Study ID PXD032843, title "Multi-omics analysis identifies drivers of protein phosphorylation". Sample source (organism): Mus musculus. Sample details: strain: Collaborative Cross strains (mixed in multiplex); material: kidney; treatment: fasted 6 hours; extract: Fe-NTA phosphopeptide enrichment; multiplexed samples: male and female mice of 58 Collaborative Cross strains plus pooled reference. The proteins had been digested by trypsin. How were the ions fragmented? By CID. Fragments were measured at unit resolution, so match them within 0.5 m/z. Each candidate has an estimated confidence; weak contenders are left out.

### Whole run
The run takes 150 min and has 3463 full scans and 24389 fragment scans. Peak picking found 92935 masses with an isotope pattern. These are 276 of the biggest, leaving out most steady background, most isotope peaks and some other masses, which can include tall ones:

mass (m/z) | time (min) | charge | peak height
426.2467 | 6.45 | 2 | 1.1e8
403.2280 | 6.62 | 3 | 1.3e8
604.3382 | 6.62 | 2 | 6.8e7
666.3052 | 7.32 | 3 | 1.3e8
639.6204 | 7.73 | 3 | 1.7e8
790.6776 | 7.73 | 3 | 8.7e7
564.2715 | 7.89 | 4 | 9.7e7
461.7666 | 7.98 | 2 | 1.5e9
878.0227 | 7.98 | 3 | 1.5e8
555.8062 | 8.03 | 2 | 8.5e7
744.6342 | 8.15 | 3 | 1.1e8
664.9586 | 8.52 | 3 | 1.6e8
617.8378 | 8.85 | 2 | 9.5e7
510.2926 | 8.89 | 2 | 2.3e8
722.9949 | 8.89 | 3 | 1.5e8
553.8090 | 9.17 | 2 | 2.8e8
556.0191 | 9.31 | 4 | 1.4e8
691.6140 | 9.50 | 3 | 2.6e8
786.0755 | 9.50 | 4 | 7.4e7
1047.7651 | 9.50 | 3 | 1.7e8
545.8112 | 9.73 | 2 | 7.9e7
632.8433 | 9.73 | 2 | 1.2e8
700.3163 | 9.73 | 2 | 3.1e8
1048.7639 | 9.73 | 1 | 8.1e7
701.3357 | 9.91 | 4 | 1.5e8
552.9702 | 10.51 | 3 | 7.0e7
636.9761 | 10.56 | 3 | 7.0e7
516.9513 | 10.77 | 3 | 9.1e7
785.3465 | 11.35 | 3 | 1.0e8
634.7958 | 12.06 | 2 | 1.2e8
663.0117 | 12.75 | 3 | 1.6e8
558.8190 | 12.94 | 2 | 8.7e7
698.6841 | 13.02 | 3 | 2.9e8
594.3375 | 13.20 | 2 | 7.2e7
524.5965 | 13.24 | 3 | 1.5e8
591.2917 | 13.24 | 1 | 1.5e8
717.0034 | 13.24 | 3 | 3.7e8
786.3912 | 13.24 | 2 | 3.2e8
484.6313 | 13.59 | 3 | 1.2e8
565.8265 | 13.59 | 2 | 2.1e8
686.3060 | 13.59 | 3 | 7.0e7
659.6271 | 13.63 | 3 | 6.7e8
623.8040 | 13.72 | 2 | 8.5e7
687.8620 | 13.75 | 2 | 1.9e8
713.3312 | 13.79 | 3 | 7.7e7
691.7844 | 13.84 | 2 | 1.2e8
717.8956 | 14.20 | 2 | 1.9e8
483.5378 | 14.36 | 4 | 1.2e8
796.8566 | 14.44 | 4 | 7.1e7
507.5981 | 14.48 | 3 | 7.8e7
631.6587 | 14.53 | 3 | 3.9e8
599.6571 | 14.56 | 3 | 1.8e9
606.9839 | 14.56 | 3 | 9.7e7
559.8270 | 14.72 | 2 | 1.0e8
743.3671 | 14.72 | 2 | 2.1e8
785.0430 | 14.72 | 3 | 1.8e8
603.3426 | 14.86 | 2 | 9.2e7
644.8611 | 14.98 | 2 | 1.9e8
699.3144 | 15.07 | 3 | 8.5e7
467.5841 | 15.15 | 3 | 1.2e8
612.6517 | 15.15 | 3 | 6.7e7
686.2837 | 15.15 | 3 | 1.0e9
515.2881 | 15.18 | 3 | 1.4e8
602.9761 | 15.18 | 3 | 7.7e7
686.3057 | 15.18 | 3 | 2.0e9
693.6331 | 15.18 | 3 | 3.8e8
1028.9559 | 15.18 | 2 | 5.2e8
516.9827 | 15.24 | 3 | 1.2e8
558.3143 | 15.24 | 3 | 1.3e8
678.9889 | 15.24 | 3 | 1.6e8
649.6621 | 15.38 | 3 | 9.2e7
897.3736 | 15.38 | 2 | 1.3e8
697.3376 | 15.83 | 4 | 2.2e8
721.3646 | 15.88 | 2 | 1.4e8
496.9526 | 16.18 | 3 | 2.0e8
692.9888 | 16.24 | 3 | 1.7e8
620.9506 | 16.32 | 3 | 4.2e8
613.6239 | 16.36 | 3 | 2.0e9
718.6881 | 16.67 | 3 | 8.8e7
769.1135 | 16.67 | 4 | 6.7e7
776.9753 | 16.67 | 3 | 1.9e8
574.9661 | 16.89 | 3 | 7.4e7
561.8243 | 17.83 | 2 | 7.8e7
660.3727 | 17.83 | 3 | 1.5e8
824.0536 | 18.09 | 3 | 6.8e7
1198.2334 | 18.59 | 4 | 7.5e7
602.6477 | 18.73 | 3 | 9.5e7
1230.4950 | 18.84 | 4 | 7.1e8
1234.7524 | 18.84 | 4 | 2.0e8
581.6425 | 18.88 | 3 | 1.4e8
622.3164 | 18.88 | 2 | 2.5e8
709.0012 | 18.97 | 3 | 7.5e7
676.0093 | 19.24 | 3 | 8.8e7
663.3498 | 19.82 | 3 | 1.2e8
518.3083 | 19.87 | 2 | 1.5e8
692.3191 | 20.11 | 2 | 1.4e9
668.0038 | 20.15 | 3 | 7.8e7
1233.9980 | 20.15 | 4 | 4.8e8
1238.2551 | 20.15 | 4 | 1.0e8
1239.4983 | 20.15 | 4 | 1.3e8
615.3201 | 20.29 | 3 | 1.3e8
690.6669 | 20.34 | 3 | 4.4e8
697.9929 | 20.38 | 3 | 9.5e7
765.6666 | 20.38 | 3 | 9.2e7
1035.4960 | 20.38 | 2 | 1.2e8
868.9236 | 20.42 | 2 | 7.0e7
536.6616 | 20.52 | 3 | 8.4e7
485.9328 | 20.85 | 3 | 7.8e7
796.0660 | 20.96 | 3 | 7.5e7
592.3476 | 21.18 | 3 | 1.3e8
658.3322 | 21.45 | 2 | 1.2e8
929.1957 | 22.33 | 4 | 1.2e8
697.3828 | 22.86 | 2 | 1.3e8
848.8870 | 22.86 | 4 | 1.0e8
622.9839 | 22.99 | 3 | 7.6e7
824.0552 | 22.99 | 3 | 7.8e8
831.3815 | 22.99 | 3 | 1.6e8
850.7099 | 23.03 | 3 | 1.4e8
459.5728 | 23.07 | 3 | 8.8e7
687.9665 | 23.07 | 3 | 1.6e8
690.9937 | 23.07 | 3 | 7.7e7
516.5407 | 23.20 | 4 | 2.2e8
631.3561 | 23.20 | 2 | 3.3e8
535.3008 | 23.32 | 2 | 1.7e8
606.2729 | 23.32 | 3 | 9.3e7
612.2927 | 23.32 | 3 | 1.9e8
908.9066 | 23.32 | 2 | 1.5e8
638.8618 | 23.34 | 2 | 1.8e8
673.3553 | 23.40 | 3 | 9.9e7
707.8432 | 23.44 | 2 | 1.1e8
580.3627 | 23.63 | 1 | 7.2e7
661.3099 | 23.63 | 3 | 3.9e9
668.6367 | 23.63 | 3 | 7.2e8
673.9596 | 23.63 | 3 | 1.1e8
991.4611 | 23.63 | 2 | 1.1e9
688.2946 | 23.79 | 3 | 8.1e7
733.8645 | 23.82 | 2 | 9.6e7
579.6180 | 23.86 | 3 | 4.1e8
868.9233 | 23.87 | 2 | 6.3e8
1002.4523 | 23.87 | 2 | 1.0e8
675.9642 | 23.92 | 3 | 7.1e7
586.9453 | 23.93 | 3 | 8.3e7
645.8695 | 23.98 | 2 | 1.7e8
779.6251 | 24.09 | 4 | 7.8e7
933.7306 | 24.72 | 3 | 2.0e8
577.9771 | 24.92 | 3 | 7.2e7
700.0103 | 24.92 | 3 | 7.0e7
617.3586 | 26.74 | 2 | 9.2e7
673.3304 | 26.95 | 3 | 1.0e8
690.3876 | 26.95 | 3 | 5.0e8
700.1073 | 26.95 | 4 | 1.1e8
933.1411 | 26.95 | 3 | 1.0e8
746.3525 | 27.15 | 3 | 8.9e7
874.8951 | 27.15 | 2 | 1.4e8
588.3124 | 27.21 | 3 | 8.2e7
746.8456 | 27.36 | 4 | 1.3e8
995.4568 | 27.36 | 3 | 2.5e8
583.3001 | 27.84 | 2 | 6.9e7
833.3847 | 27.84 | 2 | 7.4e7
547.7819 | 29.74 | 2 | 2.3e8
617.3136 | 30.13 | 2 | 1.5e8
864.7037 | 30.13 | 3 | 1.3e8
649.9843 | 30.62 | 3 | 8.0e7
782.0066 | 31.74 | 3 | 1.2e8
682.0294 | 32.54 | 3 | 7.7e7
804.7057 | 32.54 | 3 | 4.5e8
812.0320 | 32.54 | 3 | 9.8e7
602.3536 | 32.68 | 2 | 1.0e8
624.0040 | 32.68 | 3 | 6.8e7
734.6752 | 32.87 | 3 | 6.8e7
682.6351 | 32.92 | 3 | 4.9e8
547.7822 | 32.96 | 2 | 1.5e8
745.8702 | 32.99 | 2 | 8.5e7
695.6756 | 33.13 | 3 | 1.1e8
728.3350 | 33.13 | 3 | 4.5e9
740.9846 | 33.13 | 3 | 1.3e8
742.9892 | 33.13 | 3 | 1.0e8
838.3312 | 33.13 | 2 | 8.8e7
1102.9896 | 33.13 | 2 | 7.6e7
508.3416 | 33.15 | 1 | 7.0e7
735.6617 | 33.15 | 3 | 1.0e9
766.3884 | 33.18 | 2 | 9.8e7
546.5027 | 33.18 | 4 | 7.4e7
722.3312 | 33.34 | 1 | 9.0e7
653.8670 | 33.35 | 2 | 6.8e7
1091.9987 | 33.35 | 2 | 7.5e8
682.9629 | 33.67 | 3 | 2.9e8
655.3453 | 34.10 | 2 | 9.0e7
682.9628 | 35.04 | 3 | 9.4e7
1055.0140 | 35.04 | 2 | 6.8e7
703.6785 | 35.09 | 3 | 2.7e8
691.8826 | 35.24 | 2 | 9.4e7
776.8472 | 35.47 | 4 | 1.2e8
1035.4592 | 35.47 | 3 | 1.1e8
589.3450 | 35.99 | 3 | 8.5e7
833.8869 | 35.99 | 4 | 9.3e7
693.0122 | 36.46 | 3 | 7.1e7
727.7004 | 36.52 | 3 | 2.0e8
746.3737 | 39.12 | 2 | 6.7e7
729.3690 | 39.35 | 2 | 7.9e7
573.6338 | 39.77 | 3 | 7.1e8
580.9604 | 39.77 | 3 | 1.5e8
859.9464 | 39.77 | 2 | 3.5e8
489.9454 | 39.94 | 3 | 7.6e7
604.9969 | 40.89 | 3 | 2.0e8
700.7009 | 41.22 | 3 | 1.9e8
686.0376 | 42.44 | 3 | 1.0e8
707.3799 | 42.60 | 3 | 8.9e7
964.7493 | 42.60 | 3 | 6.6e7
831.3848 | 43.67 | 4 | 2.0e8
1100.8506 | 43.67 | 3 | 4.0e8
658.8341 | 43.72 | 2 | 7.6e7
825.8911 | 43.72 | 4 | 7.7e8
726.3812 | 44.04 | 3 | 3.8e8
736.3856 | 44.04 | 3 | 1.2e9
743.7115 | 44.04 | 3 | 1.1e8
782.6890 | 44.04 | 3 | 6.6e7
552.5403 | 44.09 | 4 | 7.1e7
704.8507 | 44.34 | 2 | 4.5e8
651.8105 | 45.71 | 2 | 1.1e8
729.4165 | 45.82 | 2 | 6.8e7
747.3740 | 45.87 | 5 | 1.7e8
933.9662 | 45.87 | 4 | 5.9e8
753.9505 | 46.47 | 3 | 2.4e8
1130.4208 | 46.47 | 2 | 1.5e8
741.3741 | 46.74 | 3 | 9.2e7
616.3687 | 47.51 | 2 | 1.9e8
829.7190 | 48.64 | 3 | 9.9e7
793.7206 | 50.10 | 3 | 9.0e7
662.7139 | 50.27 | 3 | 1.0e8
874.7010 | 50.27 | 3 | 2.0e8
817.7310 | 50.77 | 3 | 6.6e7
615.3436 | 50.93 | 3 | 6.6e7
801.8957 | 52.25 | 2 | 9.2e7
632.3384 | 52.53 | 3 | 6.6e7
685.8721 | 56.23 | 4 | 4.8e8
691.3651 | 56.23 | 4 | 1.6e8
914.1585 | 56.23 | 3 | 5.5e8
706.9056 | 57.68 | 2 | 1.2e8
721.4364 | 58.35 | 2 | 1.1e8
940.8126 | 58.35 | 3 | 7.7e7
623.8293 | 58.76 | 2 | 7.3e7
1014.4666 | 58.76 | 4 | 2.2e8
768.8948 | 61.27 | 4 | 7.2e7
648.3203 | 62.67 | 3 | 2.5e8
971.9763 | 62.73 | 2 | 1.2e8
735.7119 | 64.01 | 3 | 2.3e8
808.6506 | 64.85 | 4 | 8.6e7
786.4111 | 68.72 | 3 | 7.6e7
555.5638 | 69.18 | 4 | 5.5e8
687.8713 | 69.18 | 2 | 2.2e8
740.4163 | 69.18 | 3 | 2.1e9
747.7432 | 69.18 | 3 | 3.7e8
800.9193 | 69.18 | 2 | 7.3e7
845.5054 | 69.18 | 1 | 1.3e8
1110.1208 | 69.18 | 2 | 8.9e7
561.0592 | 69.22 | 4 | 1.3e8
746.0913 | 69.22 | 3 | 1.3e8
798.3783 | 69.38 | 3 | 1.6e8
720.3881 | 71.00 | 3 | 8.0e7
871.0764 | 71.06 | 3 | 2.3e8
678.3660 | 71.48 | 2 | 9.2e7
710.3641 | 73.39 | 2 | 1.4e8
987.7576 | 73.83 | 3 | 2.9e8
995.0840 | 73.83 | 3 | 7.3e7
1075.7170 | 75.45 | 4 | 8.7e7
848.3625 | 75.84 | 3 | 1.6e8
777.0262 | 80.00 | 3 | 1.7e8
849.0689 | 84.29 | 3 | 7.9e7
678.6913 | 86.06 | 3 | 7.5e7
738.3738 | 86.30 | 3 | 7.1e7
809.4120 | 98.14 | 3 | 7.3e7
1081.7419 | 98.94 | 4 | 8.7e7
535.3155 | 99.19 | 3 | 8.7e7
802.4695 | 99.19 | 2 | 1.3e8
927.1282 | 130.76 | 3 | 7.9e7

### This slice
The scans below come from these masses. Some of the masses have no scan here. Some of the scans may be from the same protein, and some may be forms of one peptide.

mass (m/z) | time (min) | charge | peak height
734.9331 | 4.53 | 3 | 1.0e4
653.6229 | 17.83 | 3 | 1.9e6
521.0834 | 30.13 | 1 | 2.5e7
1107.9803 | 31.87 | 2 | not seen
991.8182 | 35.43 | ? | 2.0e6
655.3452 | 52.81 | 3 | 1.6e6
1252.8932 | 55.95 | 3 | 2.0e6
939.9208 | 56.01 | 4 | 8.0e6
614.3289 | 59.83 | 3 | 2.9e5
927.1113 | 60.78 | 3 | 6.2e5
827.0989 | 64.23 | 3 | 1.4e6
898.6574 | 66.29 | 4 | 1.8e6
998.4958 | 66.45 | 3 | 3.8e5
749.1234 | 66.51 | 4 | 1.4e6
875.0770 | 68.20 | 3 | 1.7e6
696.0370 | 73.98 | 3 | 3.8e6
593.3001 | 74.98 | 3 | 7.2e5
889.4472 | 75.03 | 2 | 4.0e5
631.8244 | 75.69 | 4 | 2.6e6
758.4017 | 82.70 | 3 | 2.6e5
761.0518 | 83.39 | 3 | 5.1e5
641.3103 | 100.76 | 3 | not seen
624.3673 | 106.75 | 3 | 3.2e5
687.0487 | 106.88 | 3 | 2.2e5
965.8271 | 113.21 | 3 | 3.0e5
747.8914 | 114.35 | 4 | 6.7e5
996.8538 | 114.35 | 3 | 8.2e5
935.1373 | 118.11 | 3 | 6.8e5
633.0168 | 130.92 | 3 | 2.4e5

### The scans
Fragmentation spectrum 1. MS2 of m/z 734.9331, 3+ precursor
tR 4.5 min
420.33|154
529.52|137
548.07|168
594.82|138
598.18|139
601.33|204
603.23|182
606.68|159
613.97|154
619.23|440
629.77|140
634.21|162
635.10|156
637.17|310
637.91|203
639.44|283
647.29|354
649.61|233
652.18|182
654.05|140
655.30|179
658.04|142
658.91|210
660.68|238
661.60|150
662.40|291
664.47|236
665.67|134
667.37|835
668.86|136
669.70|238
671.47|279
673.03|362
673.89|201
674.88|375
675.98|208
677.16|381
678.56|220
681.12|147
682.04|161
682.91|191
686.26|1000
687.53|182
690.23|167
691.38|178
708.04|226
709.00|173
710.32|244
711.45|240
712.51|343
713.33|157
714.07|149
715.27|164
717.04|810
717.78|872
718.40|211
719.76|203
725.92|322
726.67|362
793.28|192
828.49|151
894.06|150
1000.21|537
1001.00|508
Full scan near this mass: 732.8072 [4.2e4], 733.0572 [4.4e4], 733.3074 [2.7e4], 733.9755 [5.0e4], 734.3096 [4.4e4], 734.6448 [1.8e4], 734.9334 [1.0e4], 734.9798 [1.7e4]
Labelled peaks: 548.07 [y4], 619.23 [y5], 662.40 [y11 2+], 420.33 [b1], 828.49 [b12 2+]
ID: (tmtpro)-DDDDDDDDDDEAEEDR - 90%

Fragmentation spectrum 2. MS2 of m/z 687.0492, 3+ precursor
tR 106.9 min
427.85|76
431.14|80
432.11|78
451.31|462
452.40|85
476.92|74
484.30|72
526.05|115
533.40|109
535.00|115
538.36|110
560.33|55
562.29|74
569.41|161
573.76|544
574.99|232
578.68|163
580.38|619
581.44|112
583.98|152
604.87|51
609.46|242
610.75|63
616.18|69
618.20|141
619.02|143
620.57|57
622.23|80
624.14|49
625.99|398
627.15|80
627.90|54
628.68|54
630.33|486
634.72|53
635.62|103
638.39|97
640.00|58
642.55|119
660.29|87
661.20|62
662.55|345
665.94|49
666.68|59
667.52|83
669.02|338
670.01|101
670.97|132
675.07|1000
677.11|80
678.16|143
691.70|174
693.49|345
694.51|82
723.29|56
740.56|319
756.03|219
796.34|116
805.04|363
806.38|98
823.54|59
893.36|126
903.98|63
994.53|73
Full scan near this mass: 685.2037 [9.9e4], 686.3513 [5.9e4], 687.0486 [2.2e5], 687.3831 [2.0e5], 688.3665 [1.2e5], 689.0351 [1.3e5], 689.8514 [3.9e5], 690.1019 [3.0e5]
Labelled peaks: 451.31 [y1], 580.38 [y2], 693.49 [y3], 994.53 [y6], 619.02 [y8 2+], 823.54 [b4], 476.92 [b5 2+], 533.40 [b6 2+], 583.98 [b7 2+], 740.56 [b10 2+], 805.04 [b11 2+], 562.29 [y2-H2O], 427.85 [b5-H3PO4 2+], 484.30 [b6-H3PO4 2+], 535.00 [b7-H3PO4 2+], 578.68 [b8-H3PO4 2+], 675.07 [b9-H2O 2+], 691.70 [b10-H3PO4 2+], 756.03 [b11-H3PO4 2+], 452.40 [y1 isotope], 581.44 [y2 isotope], 694.51 [y3 isotope]
ID: (tmtpro)-LS(ph)THELTSLLEK(tmtpro) - 70%; else (tmtpro)-LST(ph)HELTSLLEK(tmtpro) - 25%
The site of the modification is ambiguous.

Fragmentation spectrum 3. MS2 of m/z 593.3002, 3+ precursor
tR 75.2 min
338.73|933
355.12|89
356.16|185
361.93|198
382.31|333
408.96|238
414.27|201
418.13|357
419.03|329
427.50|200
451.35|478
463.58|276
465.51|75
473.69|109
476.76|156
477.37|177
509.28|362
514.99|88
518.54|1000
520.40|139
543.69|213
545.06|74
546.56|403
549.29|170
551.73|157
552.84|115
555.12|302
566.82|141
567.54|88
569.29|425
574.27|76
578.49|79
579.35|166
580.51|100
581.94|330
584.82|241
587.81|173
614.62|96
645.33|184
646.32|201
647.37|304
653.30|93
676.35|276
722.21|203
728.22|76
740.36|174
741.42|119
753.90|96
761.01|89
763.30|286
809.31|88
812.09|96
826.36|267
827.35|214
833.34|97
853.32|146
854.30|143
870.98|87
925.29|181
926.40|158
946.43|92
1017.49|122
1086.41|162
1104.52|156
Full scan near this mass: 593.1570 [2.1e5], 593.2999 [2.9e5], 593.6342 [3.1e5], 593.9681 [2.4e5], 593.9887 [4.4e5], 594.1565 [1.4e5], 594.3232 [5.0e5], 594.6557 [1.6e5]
Labelled peaks: 645.33 [y5], 826.36 [y6], 925.29 [y7], 581.94 [b2], 653.30 [b3], 740.36 [b4], 853.32 [b5], 476.76 [b6 2+], 728.22 [y6-H3PO4], 722.21 [b4-H2O], 518.54 [b7-H3PO4 2+], 566.82 [b8-H3PO4 2+]
ID: (tmtpro)-YNASLVT(ph)PEMLR - 99%

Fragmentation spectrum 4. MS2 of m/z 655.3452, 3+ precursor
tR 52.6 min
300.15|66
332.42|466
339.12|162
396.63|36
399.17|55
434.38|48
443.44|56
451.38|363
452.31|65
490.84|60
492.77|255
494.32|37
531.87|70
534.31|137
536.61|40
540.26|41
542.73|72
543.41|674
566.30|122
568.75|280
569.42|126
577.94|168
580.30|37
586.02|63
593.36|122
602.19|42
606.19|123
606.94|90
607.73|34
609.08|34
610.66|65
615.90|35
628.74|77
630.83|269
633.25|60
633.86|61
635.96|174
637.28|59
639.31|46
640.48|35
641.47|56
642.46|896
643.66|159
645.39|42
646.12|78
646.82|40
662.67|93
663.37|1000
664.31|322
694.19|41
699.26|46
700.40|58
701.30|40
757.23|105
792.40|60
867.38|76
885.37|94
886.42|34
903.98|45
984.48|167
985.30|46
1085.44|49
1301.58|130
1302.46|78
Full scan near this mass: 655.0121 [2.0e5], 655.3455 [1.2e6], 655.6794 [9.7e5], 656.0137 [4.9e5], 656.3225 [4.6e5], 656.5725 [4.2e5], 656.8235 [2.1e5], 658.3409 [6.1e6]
Labelled peaks: 451.38 [y1], 566.30 [y2], 663.37 [y3], 332.42 [y3 2+], 792.40 [y4], 490.84 [y6 2+], 540.26 [y7 2+], 633.25 [y9 2+], 699.26 [b3], 885.37 [b5], 984.48 [b6], 492.77 [b6 2+], 1085.44 [b7], 543.41 [b7 2+], 1301.58 [b9], 757.23 [b11 2+], 645.39 [y3-H2O], 867.38 [b5-H2O], 494.32 [b7-H3PO4 2+], 534.31 [b7-H2O 2+], 577.94 [b8-H2O 2+], 642.46 [b9-H2O 2+], 452.31 [y1 isotope], 664.31 [y3 isotope], 985.30 [b6 isotope], 1302.46 [b9 isotope]
ID: (tmtpro)-S(ph)LNSVVTSEPDK(tmtpro) - 80%; else (tmtpro)-SLNS(ph)VVTSEPDK(tmtpro) - 20%
The site of the modification is ambiguous.

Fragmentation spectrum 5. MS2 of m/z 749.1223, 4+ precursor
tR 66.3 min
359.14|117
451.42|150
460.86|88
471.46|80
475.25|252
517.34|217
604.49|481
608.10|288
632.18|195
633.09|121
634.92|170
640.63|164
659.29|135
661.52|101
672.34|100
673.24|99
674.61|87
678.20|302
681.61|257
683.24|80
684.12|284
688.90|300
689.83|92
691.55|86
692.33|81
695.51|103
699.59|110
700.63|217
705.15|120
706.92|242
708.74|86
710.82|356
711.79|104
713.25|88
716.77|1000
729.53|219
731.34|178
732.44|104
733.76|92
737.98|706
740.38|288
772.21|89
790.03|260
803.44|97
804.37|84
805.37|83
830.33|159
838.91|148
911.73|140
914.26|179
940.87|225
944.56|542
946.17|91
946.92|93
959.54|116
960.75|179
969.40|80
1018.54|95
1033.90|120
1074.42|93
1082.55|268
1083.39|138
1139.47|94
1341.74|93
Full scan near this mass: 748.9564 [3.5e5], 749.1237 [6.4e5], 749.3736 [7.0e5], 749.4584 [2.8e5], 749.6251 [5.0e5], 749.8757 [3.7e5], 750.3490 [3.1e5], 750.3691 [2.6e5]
Labelled peaks: 475.25 [y3], 604.49 [y4], 959.54 [y7], 716.77 [y11 2+], 681.61 [b6 2+], 737.98 [b7 2+], 960.75 [b11 2+], 1082.55 [b13 2+], 1139.47 [b14 2+], 1341.74 [b17 2+], 699.59 [y5-H2O], 471.46 [y7-H2O 2+], 790.03 [b9-H3PO4 2+], 911.73 [b11-H3PO4 2+], 969.40 [b12-H3PO4 2+], 1033.90 [b13-H3PO4 2+ or b4-H3PO4]
ID: (tmtpro)-K(tmtpro)NS(ph)ITEISDNEDELLEYHR - 98%

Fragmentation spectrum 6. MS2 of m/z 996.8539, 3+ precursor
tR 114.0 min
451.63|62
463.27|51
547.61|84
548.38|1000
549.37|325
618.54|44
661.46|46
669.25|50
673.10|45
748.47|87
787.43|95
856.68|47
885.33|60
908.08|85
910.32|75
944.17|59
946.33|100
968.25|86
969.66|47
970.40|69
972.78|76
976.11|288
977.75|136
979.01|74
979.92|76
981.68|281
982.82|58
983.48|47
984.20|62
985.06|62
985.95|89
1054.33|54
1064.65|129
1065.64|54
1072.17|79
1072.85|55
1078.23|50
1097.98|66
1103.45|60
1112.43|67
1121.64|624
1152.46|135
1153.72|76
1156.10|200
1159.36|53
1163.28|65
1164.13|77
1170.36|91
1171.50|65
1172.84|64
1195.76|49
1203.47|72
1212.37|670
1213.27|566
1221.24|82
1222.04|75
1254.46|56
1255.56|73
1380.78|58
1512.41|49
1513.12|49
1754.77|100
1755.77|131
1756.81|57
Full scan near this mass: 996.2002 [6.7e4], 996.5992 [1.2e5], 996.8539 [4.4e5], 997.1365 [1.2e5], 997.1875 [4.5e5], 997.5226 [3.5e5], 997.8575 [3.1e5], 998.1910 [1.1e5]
Labelled peaks: 548.38 [y2], 661.46 [y3], 748.47 [y4], 910.32 [y14 2+], 463.27 [b2], 885.33 [b6], 1170.36 [b9], 1380.78 [b11], 1754.77 [b15], 1064.65 [b18 2+], 1221.24 [b21 2+], 787.43 [b6-H3PO4], 1152.46 [b9-H2O], 1072.17 [b19-H3PO4 2+], 1212.37 [b21-H2O 2+], 549.37 [y2 isotope], 1755.77 [b15 isotope]
ID: (tmtpro)-SAPSS(ph)APSTPLSTDAPEFLSIPK(tmtpro) - 45%; else (tmtpro)-SAPS(ph)SAPSTPLSTDAPEFLSIPK(tmtpro) - 40%; else (tmtpro)-SAPSSAPST(ph)PLSTDAPEFLSIPK(tmtpro) - 5%
The site of the modification is ambiguous.

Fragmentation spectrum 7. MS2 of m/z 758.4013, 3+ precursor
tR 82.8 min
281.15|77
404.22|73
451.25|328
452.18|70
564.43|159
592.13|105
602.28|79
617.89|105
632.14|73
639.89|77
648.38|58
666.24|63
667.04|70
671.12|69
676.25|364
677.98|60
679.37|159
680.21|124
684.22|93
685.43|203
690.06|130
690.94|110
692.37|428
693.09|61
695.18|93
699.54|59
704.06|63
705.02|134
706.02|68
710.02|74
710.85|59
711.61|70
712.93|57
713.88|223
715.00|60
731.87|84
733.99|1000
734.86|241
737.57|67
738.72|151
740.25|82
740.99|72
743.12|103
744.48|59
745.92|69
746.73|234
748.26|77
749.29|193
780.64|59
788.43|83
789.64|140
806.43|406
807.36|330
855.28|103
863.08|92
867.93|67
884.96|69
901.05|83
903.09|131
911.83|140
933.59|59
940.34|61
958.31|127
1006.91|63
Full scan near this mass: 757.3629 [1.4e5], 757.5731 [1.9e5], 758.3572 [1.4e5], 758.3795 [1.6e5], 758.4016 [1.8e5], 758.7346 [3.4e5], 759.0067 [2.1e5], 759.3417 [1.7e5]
Labelled peaks: 451.25 [y1], 564.43 [y2], 679.37 [y3], 602.28 [y8 2+], 648.38 [b3], 806.43 [b5], 684.22 [b10 2+], 733.99 [b11 2+], 855.28 [b13 2+], 911.83 [b14 2+], 788.43 [b5-H2O], 592.13 [b9-H3PO4 2+], 749.29 [b12-H3PO4 2+], 863.08 [b14-H3PO4 2+], 452.18 [y1 isotope]
ID: (tmtpro)-DIDASPS(ph)PLSVQDLK(tmtpro) - 70%; else (tmtpro)-DIDAS(ph)PSPLSVQDLK(tmtpro) - 20%; else (tmtpro)-DIDASPSPLS(ph)VQDLK(tmtpro) - 10%
The site of the modification is ambiguous.

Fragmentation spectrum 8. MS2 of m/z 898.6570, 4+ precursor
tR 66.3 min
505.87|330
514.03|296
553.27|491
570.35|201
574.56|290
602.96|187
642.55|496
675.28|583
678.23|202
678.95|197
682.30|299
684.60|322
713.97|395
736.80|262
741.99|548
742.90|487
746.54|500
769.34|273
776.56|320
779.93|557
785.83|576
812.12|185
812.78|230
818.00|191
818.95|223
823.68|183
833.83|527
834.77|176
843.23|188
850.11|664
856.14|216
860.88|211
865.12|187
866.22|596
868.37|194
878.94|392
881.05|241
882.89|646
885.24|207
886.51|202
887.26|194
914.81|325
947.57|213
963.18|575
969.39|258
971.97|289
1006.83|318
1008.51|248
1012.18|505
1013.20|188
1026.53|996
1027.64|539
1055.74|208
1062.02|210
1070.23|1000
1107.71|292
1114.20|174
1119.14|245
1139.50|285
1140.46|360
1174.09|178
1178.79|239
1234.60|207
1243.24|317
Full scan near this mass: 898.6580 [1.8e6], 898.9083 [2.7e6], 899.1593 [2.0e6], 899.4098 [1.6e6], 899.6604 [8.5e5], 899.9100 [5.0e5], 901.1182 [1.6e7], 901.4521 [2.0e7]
Labelled peaks: 553.27 [y4], 682.30 [y5], 868.37 [y6], 969.39 [y7], 1026.53 [y8], 514.03 [y8 2+], 1139.50 [y9], 570.35 [y9 2+], 850.11 [y14 2+], 914.81 [y15 2+], 971.97 [y16 2+], 1055.74 [y17 2+], 505.87 [b6 2+], 574.56 [b7 2+], 602.96 [b8 2+], 684.60 [b9 2+], 741.99 [b10 2+], 882.89 [b12 2+], 947.57 [b13 2+], 1012.18 [b14 2+], 1119.14 [b16 2+], 746.54 [b16 3+], 1174.09 [y20-H3PO4 2+], 1070.23 [b16-H3PO4 2+], 1234.60 [b19-H3PO4 2+], 776.56 [b11-H3PO4 2+ or y13-H2O 2+], 785.83 [y13 2+ or b18-H3PO4 3+], 1027.64 [y8 isotope]
ID: (tmtpro)-ALQQHQHGYDS(ph)DEEVDSELGTWEHQLR - 95%

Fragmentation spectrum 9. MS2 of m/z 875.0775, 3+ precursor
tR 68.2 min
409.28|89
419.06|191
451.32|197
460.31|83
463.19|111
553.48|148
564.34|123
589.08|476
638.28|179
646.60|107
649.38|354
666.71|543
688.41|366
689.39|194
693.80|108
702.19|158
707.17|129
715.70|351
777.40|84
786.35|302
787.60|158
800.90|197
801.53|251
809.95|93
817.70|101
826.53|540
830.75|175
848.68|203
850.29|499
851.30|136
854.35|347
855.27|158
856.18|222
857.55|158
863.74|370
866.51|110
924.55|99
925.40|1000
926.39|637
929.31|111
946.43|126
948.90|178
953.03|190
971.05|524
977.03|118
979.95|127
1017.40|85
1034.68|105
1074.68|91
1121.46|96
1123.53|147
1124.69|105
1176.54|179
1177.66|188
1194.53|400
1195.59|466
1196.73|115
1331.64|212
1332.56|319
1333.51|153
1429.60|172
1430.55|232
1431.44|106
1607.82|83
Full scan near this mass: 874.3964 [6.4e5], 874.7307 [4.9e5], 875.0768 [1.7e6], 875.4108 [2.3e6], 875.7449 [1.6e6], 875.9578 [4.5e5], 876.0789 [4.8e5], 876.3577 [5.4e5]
Labelled peaks: 409.28 [y3], 786.35 [y6], 946.43 [y7], 1017.40 [y8], 1332.56 [y11], 666.71 [y11 2+], 1429.60 [y12], 715.70 [y12 2+], 801.53 [y14 2+], 850.29 [y15 2+], 638.28 [b3], 854.35 [b5], 925.40 [b6], 1123.53 [b8], 1194.53 [b9], 646.60 [b10 2+], 688.41 [y6-H3PO4], 929.31 [y7-NH3], 460.31 [y8-H3PO4 2+], 1121.46 [y10-H3PO4], 1331.64 [y12-H3PO4], 800.90 [y15-H3PO4 2+], 979.95 [y19-H3PO4 2+], 693.80 [b11-H2O 2+], 1176.54 [b9-H2O or b20-H3PO4 2+], 855.27 [b5 isotope], 926.39 [b6 isotope], 1124.69 [b8 isotope], 1333.51 [y11 isotope]
ID: (tmtpro)-DFASEAPTAPLSDAC(cam)PLS(ph)PHR - 99%

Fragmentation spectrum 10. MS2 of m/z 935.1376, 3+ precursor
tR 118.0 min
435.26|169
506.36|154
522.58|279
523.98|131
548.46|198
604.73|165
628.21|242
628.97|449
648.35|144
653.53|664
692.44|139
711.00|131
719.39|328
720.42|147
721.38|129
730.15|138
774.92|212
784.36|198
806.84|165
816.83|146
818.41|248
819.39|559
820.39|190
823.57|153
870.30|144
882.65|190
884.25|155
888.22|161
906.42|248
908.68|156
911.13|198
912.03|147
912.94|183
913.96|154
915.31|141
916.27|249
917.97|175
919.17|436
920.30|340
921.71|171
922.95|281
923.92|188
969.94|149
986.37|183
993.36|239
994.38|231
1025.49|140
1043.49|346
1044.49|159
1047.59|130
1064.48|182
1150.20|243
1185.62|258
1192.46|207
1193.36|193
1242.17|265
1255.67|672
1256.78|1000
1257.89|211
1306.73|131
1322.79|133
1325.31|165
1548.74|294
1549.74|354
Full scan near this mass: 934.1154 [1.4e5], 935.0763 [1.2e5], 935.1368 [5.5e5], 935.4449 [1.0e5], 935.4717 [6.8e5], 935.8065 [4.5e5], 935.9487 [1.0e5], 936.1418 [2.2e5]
Labelled peaks: 435.26 [y3], 506.36 [y4], 648.35 [y6], 719.39 [y7], 818.41 [y8], 1043.49 [y11], 1255.67 [y13], 628.21 [y13 2+], 692.44 [y14 2+], 870.30 [y17 2+], 819.39 [b4], 906.42 [b5], 1064.48 [b7], 1192.46 [b8], 653.53 [b9 2+], 1548.74 [b11], 823.57 [b12 2+], 720.42 [y7 isotope], 820.39 [b4 isotope], 1044.49 [y11 isotope], 1193.36 [b8 isotope], 1549.74 [b11 isotope]
ID: (tmtpro)-AS(ph)YISSAQLDQPDPGAVAAAAIFR - 75%; else (tmtpro)-ASY(ph)ISSAQLDQPDPGAVAAAAIFR - 20%
The site of the modification is ambiguous.

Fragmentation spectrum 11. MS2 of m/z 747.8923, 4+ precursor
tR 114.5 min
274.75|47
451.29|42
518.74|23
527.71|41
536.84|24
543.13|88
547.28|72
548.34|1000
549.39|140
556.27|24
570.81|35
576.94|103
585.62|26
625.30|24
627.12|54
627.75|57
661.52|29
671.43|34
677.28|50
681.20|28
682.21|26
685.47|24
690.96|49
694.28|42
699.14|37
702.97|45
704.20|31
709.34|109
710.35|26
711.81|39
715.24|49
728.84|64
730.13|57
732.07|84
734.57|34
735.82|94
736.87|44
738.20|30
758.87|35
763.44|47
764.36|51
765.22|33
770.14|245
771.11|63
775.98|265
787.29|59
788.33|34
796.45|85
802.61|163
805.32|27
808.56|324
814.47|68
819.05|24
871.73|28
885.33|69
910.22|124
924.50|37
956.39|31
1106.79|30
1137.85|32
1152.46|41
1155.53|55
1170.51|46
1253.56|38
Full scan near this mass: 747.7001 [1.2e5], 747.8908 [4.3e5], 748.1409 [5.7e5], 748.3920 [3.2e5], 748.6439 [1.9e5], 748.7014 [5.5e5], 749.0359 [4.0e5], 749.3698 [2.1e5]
Labelled peaks: 451.29 [y1], 548.34 [y2], 661.52 [y3], 910.22 [y14 2+], 543.13 [b2], 814.47 [b5], 885.33 [b6], 1170.51 [b9], 690.96 [b11 2+], 709.34 [b4-H2O], 787.29 [b6-H3PO4], 1152.46 [b9-H2O], 685.47 [b12-H3PO4 2+], 735.82 [b13-H3PO4 2+], 775.98 [b13-H2O 2+], 549.39 [y2 isotope], 710.35 [b4-H2O isotope], 788.33 [b6-H3PO4 isotope]
ID: (tmtpro)-S(ph)APSSAPSTPLSTDAPEFLSIPK(tmtpro) - 55%; else (tmtpro)-SAPS(ph)SAPSTPLSTDAPEFLSIPK(tmtpro) - 15%; else (tmtpro)-SAPSS(ph)APSTPLSTDAPEFLSIPK(tmtpro) - 10%
The site of the modification is ambiguous.

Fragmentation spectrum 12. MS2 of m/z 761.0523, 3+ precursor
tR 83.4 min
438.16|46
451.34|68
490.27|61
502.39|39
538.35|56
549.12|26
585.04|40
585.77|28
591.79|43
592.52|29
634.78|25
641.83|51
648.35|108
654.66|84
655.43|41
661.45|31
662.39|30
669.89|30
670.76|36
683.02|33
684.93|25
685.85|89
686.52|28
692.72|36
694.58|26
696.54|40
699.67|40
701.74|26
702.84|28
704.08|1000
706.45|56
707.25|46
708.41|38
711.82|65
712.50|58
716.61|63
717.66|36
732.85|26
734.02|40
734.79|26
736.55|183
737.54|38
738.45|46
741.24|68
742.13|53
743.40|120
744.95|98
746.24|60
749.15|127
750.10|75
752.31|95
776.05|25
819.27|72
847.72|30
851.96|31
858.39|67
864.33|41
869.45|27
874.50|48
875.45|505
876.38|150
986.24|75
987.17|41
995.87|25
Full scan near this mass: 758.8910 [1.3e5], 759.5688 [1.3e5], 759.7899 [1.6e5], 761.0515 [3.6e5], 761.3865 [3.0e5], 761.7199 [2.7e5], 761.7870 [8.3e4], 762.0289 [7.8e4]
Labelled peaks: 819.27 [y8], 986.24 [y9], 704.08 [y13 2+], 875.45 [b5], 648.35 [b9 2+], 876.38 [b5 isotope], 987.17 [y9 isotope]
ID: (tmtpro)-AEEQLPPLLS(ph)PPSPSTPH - 60%; else (tmtpro)-AEEQLPPLLSPPS(ph)PSTPH - 5%
The site of the modification is ambiguous.

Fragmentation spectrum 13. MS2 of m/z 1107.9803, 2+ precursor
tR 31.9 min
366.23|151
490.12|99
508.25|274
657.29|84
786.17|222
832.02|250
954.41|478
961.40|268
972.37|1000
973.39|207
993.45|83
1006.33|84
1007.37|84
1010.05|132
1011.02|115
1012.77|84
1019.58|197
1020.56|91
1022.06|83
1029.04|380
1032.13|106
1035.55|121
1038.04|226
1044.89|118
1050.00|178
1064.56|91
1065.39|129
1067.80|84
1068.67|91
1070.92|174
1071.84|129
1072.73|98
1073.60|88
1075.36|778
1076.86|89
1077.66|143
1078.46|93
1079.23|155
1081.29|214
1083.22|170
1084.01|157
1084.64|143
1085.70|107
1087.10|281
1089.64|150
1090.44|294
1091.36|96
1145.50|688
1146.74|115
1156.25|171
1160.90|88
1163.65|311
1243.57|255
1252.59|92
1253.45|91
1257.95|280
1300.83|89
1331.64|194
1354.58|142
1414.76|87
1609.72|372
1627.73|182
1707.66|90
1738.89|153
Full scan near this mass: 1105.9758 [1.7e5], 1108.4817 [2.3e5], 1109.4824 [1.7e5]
Labelled peaks: 508.25 [y4], 786.17 [y6], 972.37 [y8], 1087.10 [y9], 961.40 [b5], 1243.57 [b7], 1707.66 [b11], 490.12 [y4-H2O], 1156.25 [y10-H3PO4], 1145.50 [b7-H3PO4], 1331.64 [b9-H3PO4], 1609.72 [b11-H3PO4], 973.39 [y8 isotope]
ID: (tmtpro)-IEREES(ph)DGEYDEFGR - 99%

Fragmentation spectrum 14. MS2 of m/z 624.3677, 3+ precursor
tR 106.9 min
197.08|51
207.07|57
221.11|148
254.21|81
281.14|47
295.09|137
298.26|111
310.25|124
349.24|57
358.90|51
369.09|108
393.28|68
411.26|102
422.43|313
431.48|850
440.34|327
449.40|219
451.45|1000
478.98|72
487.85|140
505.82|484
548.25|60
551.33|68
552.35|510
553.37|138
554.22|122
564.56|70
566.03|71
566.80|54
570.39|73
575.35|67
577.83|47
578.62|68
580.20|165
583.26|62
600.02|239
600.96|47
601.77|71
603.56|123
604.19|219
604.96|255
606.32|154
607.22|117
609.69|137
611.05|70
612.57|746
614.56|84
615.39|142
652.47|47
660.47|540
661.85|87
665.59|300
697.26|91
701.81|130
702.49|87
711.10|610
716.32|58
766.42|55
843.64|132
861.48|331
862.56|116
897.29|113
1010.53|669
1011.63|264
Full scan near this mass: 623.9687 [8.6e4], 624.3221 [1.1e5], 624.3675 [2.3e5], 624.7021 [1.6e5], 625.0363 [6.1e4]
Labelled peaks: 451.45 [y1], 552.35 [y2], 665.59 [y3], 861.48 [y5], 431.48 [y5 2+], 487.85 [y6 2+], 697.26 [b4], 897.29 [b6], 449.40 [b6 2+], 1010.53 [b7], 505.82 [b7 2+], 604.19 [b9 2+], 660.47 [b10 2+], 711.10 [b11 2+], 843.64 [y5-H2O], 478.98 [y6-H2O 2+], 614.56 [y9-H2O 2+], 551.33 [b2-H2O], 766.42 [b5-H2O], 440.34 [b6-H2O 2+], 661.85 [b11-H3PO4 2+], 553.37 [y2 isotope], 862.56 [y5 isotope], 1011.63 [b7 isotope]
ID: (tmtpro)-S(ph)PGASLLPVLTK(tmtpro) - 95%; else (tmtpro)-SPGAS(ph)LLPVLTK(tmtpro) - 5%
The site of the modification is ambiguous.

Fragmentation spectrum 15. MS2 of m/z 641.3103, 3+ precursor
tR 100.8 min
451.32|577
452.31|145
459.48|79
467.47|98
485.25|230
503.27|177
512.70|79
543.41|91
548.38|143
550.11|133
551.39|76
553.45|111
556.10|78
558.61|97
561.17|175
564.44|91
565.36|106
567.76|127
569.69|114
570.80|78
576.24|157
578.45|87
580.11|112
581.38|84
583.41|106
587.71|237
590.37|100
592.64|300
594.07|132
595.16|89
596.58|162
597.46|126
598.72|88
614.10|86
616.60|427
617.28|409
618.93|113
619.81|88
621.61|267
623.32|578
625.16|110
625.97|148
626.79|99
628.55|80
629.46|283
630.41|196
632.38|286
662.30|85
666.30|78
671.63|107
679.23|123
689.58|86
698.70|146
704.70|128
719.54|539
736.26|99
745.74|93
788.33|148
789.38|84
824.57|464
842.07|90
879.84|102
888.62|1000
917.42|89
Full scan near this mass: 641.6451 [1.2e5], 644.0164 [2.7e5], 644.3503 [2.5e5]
Labelled peaks: 485.25 [y4], 788.33 [y6], 917.42 [y7], 459.48 [y7 2+], 567.76 [b6 2+], 824.57 [b10 2+], 888.62 [b11 2+], 623.32 [y5-H2O], 592.64 [b7-H3PO4 2+], 789.38 [y6 isotope]
ID: (tmtpro)-T(ph)FDWAEFRPIQQ - 90%

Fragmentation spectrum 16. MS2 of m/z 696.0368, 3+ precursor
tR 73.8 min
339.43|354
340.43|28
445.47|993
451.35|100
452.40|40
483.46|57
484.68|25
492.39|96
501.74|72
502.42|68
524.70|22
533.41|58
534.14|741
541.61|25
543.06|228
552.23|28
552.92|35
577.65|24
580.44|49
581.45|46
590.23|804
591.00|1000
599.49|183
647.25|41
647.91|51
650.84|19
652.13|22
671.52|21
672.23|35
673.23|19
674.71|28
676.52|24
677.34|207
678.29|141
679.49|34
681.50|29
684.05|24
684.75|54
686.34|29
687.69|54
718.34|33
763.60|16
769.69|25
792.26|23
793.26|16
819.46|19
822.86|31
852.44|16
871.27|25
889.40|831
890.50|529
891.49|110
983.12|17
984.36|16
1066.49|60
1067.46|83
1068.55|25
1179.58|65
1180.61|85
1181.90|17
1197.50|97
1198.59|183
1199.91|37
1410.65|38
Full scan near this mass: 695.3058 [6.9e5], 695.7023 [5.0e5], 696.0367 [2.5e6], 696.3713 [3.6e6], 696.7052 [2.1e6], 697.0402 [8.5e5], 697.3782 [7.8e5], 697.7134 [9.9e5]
Labelled peaks: 451.35 [y1], 580.44 [y2], 677.34 [y3], 339.43 [y3 2+], 792.26 [y4], 889.40 [y5], 445.47 [y5 2+], 501.74 [y6 2+], 552.23 [y7 2+], 492.39 [b6 2+], 1197.50 [b8], 599.49 [b8 2+], 647.91 [b9 2+], 1198.59 [y8-H2O], 1066.49 [b7-H2O], 1179.58 [b8-H2O], 590.23 [b8-H2O 2+], 452.40 [y1 isotope], 890.50 [y5 isotope]
ID: (tmtpro)-SAPET(ph)LTLPDPEK(tmtpro) - 70%; else (tmtpro)-S(ph)APETLTLPDPEK(tmtpro) - 30%
The site of the modification is ambiguous.

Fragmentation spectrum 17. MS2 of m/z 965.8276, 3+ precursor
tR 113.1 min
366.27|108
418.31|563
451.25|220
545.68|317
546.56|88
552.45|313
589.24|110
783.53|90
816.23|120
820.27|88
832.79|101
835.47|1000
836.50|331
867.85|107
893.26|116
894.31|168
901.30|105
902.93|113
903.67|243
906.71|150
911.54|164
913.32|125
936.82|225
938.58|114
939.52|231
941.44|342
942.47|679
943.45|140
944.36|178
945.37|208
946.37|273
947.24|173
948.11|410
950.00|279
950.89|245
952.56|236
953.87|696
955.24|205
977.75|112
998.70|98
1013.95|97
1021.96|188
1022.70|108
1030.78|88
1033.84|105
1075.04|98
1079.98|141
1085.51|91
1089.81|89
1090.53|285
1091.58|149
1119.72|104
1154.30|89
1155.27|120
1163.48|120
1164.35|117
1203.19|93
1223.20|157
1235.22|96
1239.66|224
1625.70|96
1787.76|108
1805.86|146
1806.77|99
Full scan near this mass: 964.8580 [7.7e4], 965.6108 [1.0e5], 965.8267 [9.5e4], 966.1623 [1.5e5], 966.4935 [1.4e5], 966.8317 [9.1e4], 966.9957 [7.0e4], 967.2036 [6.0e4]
Labelled peaks: 451.25 [y1], 552.45 [y2], 835.47 [y5], 1090.53 [y8], 545.68 [y8 2+], 977.75 [y16 2+], 1239.66 [y20 2+], 418.31 [b1], 942.47 [b5], 816.23 [b11 2+], 1805.86 [b13], 903.67 [b13 2+], 1079.98 [b17 2+], 1223.20 [b20 2+], 941.44 [b6-H3PO4], 1787.76 [b13-H2O], 902.93 [b14-H3PO4 2+], 946.37 [b15-H3PO4 2+], 1021.96 [b16-H2O 2+], 1163.48 [b19-H2O 2+], 1030.78 [b17-H3PO4 2+ or b16 2+], 836.50 [y5 isotope], 943.45 [b5 isotope], 1091.58 [y8 isotope], 1806.77 [b13 isotope]
ID: (tmtpro)-IPS(ph)FLPNSDEFSSPSAPSVTK(tmtpro) - 95%

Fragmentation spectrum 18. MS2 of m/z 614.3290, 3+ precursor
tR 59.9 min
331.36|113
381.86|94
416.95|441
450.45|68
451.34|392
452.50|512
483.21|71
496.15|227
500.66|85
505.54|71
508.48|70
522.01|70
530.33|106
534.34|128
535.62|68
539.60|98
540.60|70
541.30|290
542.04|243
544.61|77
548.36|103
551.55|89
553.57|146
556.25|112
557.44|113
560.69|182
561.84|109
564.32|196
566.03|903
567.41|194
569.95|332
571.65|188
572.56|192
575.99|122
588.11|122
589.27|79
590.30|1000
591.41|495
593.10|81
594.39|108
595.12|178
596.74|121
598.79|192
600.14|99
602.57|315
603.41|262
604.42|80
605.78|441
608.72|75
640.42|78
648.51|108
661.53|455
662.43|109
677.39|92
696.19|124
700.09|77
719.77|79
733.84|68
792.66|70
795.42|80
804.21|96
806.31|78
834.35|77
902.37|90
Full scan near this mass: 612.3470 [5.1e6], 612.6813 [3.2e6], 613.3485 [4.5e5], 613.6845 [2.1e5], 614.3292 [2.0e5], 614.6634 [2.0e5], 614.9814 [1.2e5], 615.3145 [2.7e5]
Labelled peaks: 566.03 [y4], 505.54 [y9 2+], 539.60 [b8 2+], 590.30 [b9 2+], 548.36 [y4-H2O or y11-H3PO4 2+]
ID: (tmtpro)-IETIAASSTPT(ph)PIR - 20%; else (tmtpro)-IETIAASS(ph)TPTPIR - 20%; else (tmtpro)-IETIAASST(ph)PTPIR - 15%; else (tmtpro)-IETIAAS(ph)STPTPIR - 10%
The site of the modification is ambiguous.

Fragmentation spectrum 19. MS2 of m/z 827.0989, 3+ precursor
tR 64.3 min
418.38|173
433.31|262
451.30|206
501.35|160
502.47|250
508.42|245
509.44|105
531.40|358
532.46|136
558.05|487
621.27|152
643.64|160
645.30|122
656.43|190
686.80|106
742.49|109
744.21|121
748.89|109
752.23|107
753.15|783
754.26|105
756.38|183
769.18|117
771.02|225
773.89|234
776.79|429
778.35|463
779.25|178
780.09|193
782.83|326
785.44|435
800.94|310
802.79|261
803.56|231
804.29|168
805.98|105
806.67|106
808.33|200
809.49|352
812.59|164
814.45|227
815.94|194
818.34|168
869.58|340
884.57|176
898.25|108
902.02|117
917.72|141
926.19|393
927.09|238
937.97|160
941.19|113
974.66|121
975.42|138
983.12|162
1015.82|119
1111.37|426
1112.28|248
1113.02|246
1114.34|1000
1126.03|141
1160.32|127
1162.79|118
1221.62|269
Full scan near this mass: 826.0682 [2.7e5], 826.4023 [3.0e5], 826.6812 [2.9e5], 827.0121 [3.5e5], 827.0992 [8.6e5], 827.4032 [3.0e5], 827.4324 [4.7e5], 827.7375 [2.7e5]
Labelled peaks: 451.30 [y1], 508.42 [y2], 645.30 [y3], 1114.34 [y7], 558.05 [y7 2+], 418.38 [b1], 531.40 [b2], 433.31 [y1-H2O], 926.19 [y16-H3PO4 2+ or y15 2+], 509.44 [y2 isotope], 532.46 [b2 isotope]
ID: (tmtpro)-LIPITGGNAGS(ph)PEDQHGK(tmtpro) - 60%; else (tmtpro)-LIPIT(ph)GGNAGSPEDQHGK(tmtpro) - 35%
The site of the modification is ambiguous.

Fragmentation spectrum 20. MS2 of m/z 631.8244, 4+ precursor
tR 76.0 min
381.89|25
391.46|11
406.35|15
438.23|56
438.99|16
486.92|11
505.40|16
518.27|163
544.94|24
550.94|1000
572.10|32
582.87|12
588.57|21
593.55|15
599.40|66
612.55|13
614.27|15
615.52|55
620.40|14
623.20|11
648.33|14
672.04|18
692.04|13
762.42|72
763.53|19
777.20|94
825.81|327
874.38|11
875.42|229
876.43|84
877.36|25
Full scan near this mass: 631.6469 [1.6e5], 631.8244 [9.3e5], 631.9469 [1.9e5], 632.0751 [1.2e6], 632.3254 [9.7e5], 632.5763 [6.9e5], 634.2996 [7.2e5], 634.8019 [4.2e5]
Labelled peaks: 572.10 [y10 2+], 615.52 [y11 2+], 777.20 [y14 2+], 825.81 [y15 2+], 550.94 [y15 3+], 588.57 [y16 3+], 762.42 [b4], 875.42 [b5], 518.27 [y14 3+ or y15-H3PO4 3+], 763.53 [b4 isotope], 876.43 [b5 isotope]
ID: (tmtpro)-AEEQLPPLLSPPS(ph)PSTPHSR - 35%; else (tmtpro)-AEEQLPPLLSPPSPST(ph)PHSR - 20%; else (tmtpro)-AEEQLPPLLSPPSPSTPHS(ph)R - 10%; else (tmtpro)-AEEQLPPLLSPPSPS(ph)TPHSR - 10%
The site of the modification is ambiguous.

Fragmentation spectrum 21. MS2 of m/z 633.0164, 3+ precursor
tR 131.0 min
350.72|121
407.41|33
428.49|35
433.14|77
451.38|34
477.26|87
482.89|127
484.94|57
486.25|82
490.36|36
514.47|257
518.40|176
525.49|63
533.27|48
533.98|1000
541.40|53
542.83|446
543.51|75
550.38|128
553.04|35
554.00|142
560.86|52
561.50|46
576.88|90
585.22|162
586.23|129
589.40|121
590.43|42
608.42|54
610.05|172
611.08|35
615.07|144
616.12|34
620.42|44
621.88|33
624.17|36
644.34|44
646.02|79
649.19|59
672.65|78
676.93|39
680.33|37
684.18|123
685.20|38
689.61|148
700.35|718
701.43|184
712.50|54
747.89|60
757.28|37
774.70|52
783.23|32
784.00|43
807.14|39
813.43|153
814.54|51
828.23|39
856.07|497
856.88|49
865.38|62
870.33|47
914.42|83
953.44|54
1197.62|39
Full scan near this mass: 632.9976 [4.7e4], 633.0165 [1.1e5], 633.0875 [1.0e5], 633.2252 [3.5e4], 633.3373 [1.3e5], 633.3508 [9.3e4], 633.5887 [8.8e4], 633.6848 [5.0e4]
Labelled peaks: 490.36 [y4], 700.35 [y6], 350.72 [y6 2+], 813.43 [y7], 407.41 [y7 2+], 514.47 [y9 2+], 585.22 [b2], 757.28 [b4], 870.33 [b5], 486.25 [b6 2+], 542.83 [b7 2+], 1197.62 [b8], 953.44 [b6-H2O], 533.98 [b7-H2O 2+], 550.38 [b8-H3PO4 2+], 701.43 [y6 isotope], 814.54 [y7 isotope]
ID: (tmtpro)-LS(ph)TAITLLPLEEGR - 55%; else (tmtpro)-LST(ph)AITLLPLEEGR - 25%; else (tmtpro)-LSTAIT(ph)LLPLEEGR - 10%
The site of the modification is ambiguous.

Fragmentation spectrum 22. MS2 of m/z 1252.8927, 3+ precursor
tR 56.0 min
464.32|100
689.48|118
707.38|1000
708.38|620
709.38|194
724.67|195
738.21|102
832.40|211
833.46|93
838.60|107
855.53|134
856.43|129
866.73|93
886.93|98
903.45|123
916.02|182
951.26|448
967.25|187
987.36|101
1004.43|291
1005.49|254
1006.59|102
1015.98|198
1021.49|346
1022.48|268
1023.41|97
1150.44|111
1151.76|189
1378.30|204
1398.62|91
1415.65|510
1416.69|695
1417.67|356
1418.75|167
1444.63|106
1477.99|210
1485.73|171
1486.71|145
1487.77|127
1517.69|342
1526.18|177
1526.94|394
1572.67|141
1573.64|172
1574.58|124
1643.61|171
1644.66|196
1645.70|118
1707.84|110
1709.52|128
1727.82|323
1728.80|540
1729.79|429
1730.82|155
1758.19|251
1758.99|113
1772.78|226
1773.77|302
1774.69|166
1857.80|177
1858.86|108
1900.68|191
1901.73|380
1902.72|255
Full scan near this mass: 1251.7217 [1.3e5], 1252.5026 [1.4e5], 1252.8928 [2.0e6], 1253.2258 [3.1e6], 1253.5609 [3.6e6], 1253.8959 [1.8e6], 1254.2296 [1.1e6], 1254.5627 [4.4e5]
Labelled peaks: 707.38 [y7], 1004.43 [y10], 1415.65 [y14], 1486.71 [y15], 1727.82 [y18], 832.40 [b5], 903.45 [b6], 1572.67 [b11], 1643.61 [b12], 1772.78 [b13], 886.93 [b13 2+], 1900.68 [b15], 1398.62 [y14-NH3], 1416.69 [b25-H2O 2+], 1573.64 [y16 or b29-H3PO4 2+], 833.46 [b5 isotope], 1487.77 [y15 isotope], 1644.66 [b12 isotope], 1773.77 [b13 isotope]
ID: (tmtpro)-LEEGVAS(ph)DEEEAEGAEPGSAPGQEPEAPPPATPQ - 90%

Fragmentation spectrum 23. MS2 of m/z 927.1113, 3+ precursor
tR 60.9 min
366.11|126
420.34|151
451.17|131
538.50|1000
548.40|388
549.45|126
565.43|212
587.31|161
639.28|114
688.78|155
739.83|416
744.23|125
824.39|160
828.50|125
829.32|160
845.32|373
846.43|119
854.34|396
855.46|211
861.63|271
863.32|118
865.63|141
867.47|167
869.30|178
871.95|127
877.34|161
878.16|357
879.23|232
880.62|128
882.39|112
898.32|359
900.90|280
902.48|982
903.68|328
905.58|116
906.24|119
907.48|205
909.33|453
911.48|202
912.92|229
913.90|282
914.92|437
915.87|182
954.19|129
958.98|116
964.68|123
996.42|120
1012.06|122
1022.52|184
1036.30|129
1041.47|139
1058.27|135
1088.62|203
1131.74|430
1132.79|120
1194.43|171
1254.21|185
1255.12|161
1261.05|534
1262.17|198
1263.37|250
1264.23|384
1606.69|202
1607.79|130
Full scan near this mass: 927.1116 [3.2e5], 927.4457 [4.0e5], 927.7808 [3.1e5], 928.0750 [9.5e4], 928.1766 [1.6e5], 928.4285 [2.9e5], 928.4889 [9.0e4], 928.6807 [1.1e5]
Relative to scan 9, this peptide measures about 156.10 Da heavier. Shared peaks include that scan's b5 and b9. Shifted by that mass: scan 9's y3 to 565.43 (y4 here).
Labelled peaks: 565.43 [y4], 845.32 [y6], 587.31 [y9 2+], 688.78 [y11 2+], 829.32 [y14 2+], 420.34 [b1], 854.34 [b5], 1022.52 [b7], 1194.43 [b9], 1606.69 [b13], 869.30 [b21 3+], 451.17 [y3-NH3], 538.50 [y9-H3PO4 2+], 639.28 [y11-H3PO4 2+], 1131.74 [y21-H3PO4 2+], 907.48 [b6-H2O], 958.98 [b16-H2O 2+], 1254.21 [b21-H3PO4 2+], 846.43 [y6 isotope], 855.46 [b5 isotope], 1607.79 [b13 isotope]
ID: (tmtpro)-DFASEAPTAPLSDAC(cam)PLS(ph)PHRR - 98%

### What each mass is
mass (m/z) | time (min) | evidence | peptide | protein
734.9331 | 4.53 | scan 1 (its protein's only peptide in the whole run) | (tmtpro)-DDDDDDDDDDEAEEDR | Hax1 (rests on one peptide)
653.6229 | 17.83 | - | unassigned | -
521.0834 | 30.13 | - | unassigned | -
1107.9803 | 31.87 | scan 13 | (tmtpro)-IEREES(ph)DGEYDEFGR | Zranb2
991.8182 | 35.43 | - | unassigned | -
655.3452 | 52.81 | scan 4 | (tmtpro)-S(ph)LNSVVTSEPDK(tmtpro) (site uncertain) | Atp7a
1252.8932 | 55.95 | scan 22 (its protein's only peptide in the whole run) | (tmtpro)-LEEGVAS(ph)DEEEAEGAEPGSAPGQEPEAPPPATPQ | Myh14 (rests on one peptide)
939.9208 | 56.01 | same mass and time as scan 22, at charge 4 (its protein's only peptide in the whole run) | (tmtpro)-LEEGVAS(ph)DEEEAEGAEPGSAPGQEPEAPPPATPQ | Myh14 (rests on one peptide)
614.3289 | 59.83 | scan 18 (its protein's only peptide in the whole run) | (tmtpro)-IETIAASSTPT(ph)PIR (only a guess) | Agap3, if the peptide is right (rests on one peptide)
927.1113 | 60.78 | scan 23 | (tmtpro)-DFASEAPTAPLSDAC(cam)PLS(ph)PHRR | Mprip
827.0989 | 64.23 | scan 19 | (tmtpro)-LIPITGGNAGS(ph)PEDQHGK(tmtpro) (site uncertain) | Tasor (or a close relative)
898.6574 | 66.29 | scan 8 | (tmtpro)-ALQQHQHGYDS(ph)DEEVDSELGTWEHQLR | Sugp1
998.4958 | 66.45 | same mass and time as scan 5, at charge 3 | (tmtpro)-K(tmtpro)NS(ph)ITEISDNEDELLEYHR | Phldb1
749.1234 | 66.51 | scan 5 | (tmtpro)-K(tmtpro)NS(ph)ITEISDNEDELLEYHR | Phldb1
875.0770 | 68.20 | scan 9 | (tmtpro)-DFASEAPTAPLSDAC(cam)PLS(ph)PHR | Mprip
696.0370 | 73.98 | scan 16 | (tmtpro)-SAPET(ph)LTLPDPEK(tmtpro) (site uncertain) | Pitpnc1
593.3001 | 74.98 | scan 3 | (tmtpro)-YNASLVT(ph)PEMLR | Atp7a
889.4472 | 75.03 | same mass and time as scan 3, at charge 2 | (tmtpro)-YNASLVT(ph)PEMLR | Atp7a
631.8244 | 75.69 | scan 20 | (tmtpro)-AEEQLPPLLSPPS(ph)PSTPHSR (only a guess) | Mprip, if the peptide is right
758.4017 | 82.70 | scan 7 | (tmtpro)-DIDASPS(ph)PLSVQDLK(tmtpro) (site uncertain) | Sugp1
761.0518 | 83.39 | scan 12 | (tmtpro)-AEEQLPPLLS(ph)PPSPSTPH (uncertain) | Mprip, if the peptide is right
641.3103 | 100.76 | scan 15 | (tmtpro)-T(ph)FDWAEFRPIQQ | Mprip
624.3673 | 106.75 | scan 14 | (tmtpro)-S(ph)PGASLLPVLTK(tmtpro) (site uncertain) | Tkfc
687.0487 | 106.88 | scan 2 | (tmtpro)-LS(ph)THELTSLLEK(tmtpro) (site uncertain) | Mprip
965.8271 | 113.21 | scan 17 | (tmtpro)-IPS(ph)FLPNSDEFSSPSAPSVTK(tmtpro) | Akap13
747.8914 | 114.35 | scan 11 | (tmtpro)-S(ph)APSSAPSTPLSTDAPEFLSIPK(tmtpro) (uncertain) | Pitpnc1, if the peptide is right
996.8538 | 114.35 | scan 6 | (tmtpro)-SAPSS(ph)APSTPLSTDAPEFLSIPK(tmtpro) (site uncertain) | Pitpnc1
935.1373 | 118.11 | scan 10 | (tmtpro)-AS(ph)YISSAQLDQPDPGAVAAAAIFR (site uncertain) | Tkfc
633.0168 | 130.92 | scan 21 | (tmtpro)-LS(ph)TAITLLPLEEGR (site uncertain) | Phldb1

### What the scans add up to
- Scans 2, 9, 15 and 23: 4 peptides of Myosin phosphatase Rho-interacting protein (Mprip, P97434). These scans cover residues 347-368, 540-551 and 669-680 of its 1024 residues. Scans 12 and 20 may belong here too.
- Scans 3 and 4: 2 peptides of Copper-transporting ATPase 1 (Atp7a, Q64430). These scans cover residues 321-332 and 1464-1475 of its 1491 residues.
- Scans 5 and 21: 2 peptides of Pleckstrin homology-like domain family B member 1 (Phldb1, Q6PDH0). These scans cover residues 50-63 and 578-596 of its 1371 residues.
- Scans 6 and 16: 2 peptides of Cytoplasmic phosphatidylinositol transfer protein 1 (Pitpnc1, Q8K4R4). These scans cover residues 270-292 and 299-311 of its 332 residues. Scan 11 may belong here too.
- Scans 7 and 8: 2 peptides of SURP and G-patch domain-containing protein 1 (Sugp1, Q8CH02). These scans cover residues 403-417 and 473-499 of its 643 residues.
- Scans 10 and 14: 2 peptides of Triokinase/FMN cyclase (Tkfc, Q8VC30). These scans cover residues 511-522 and 544-567 of its 578 residues.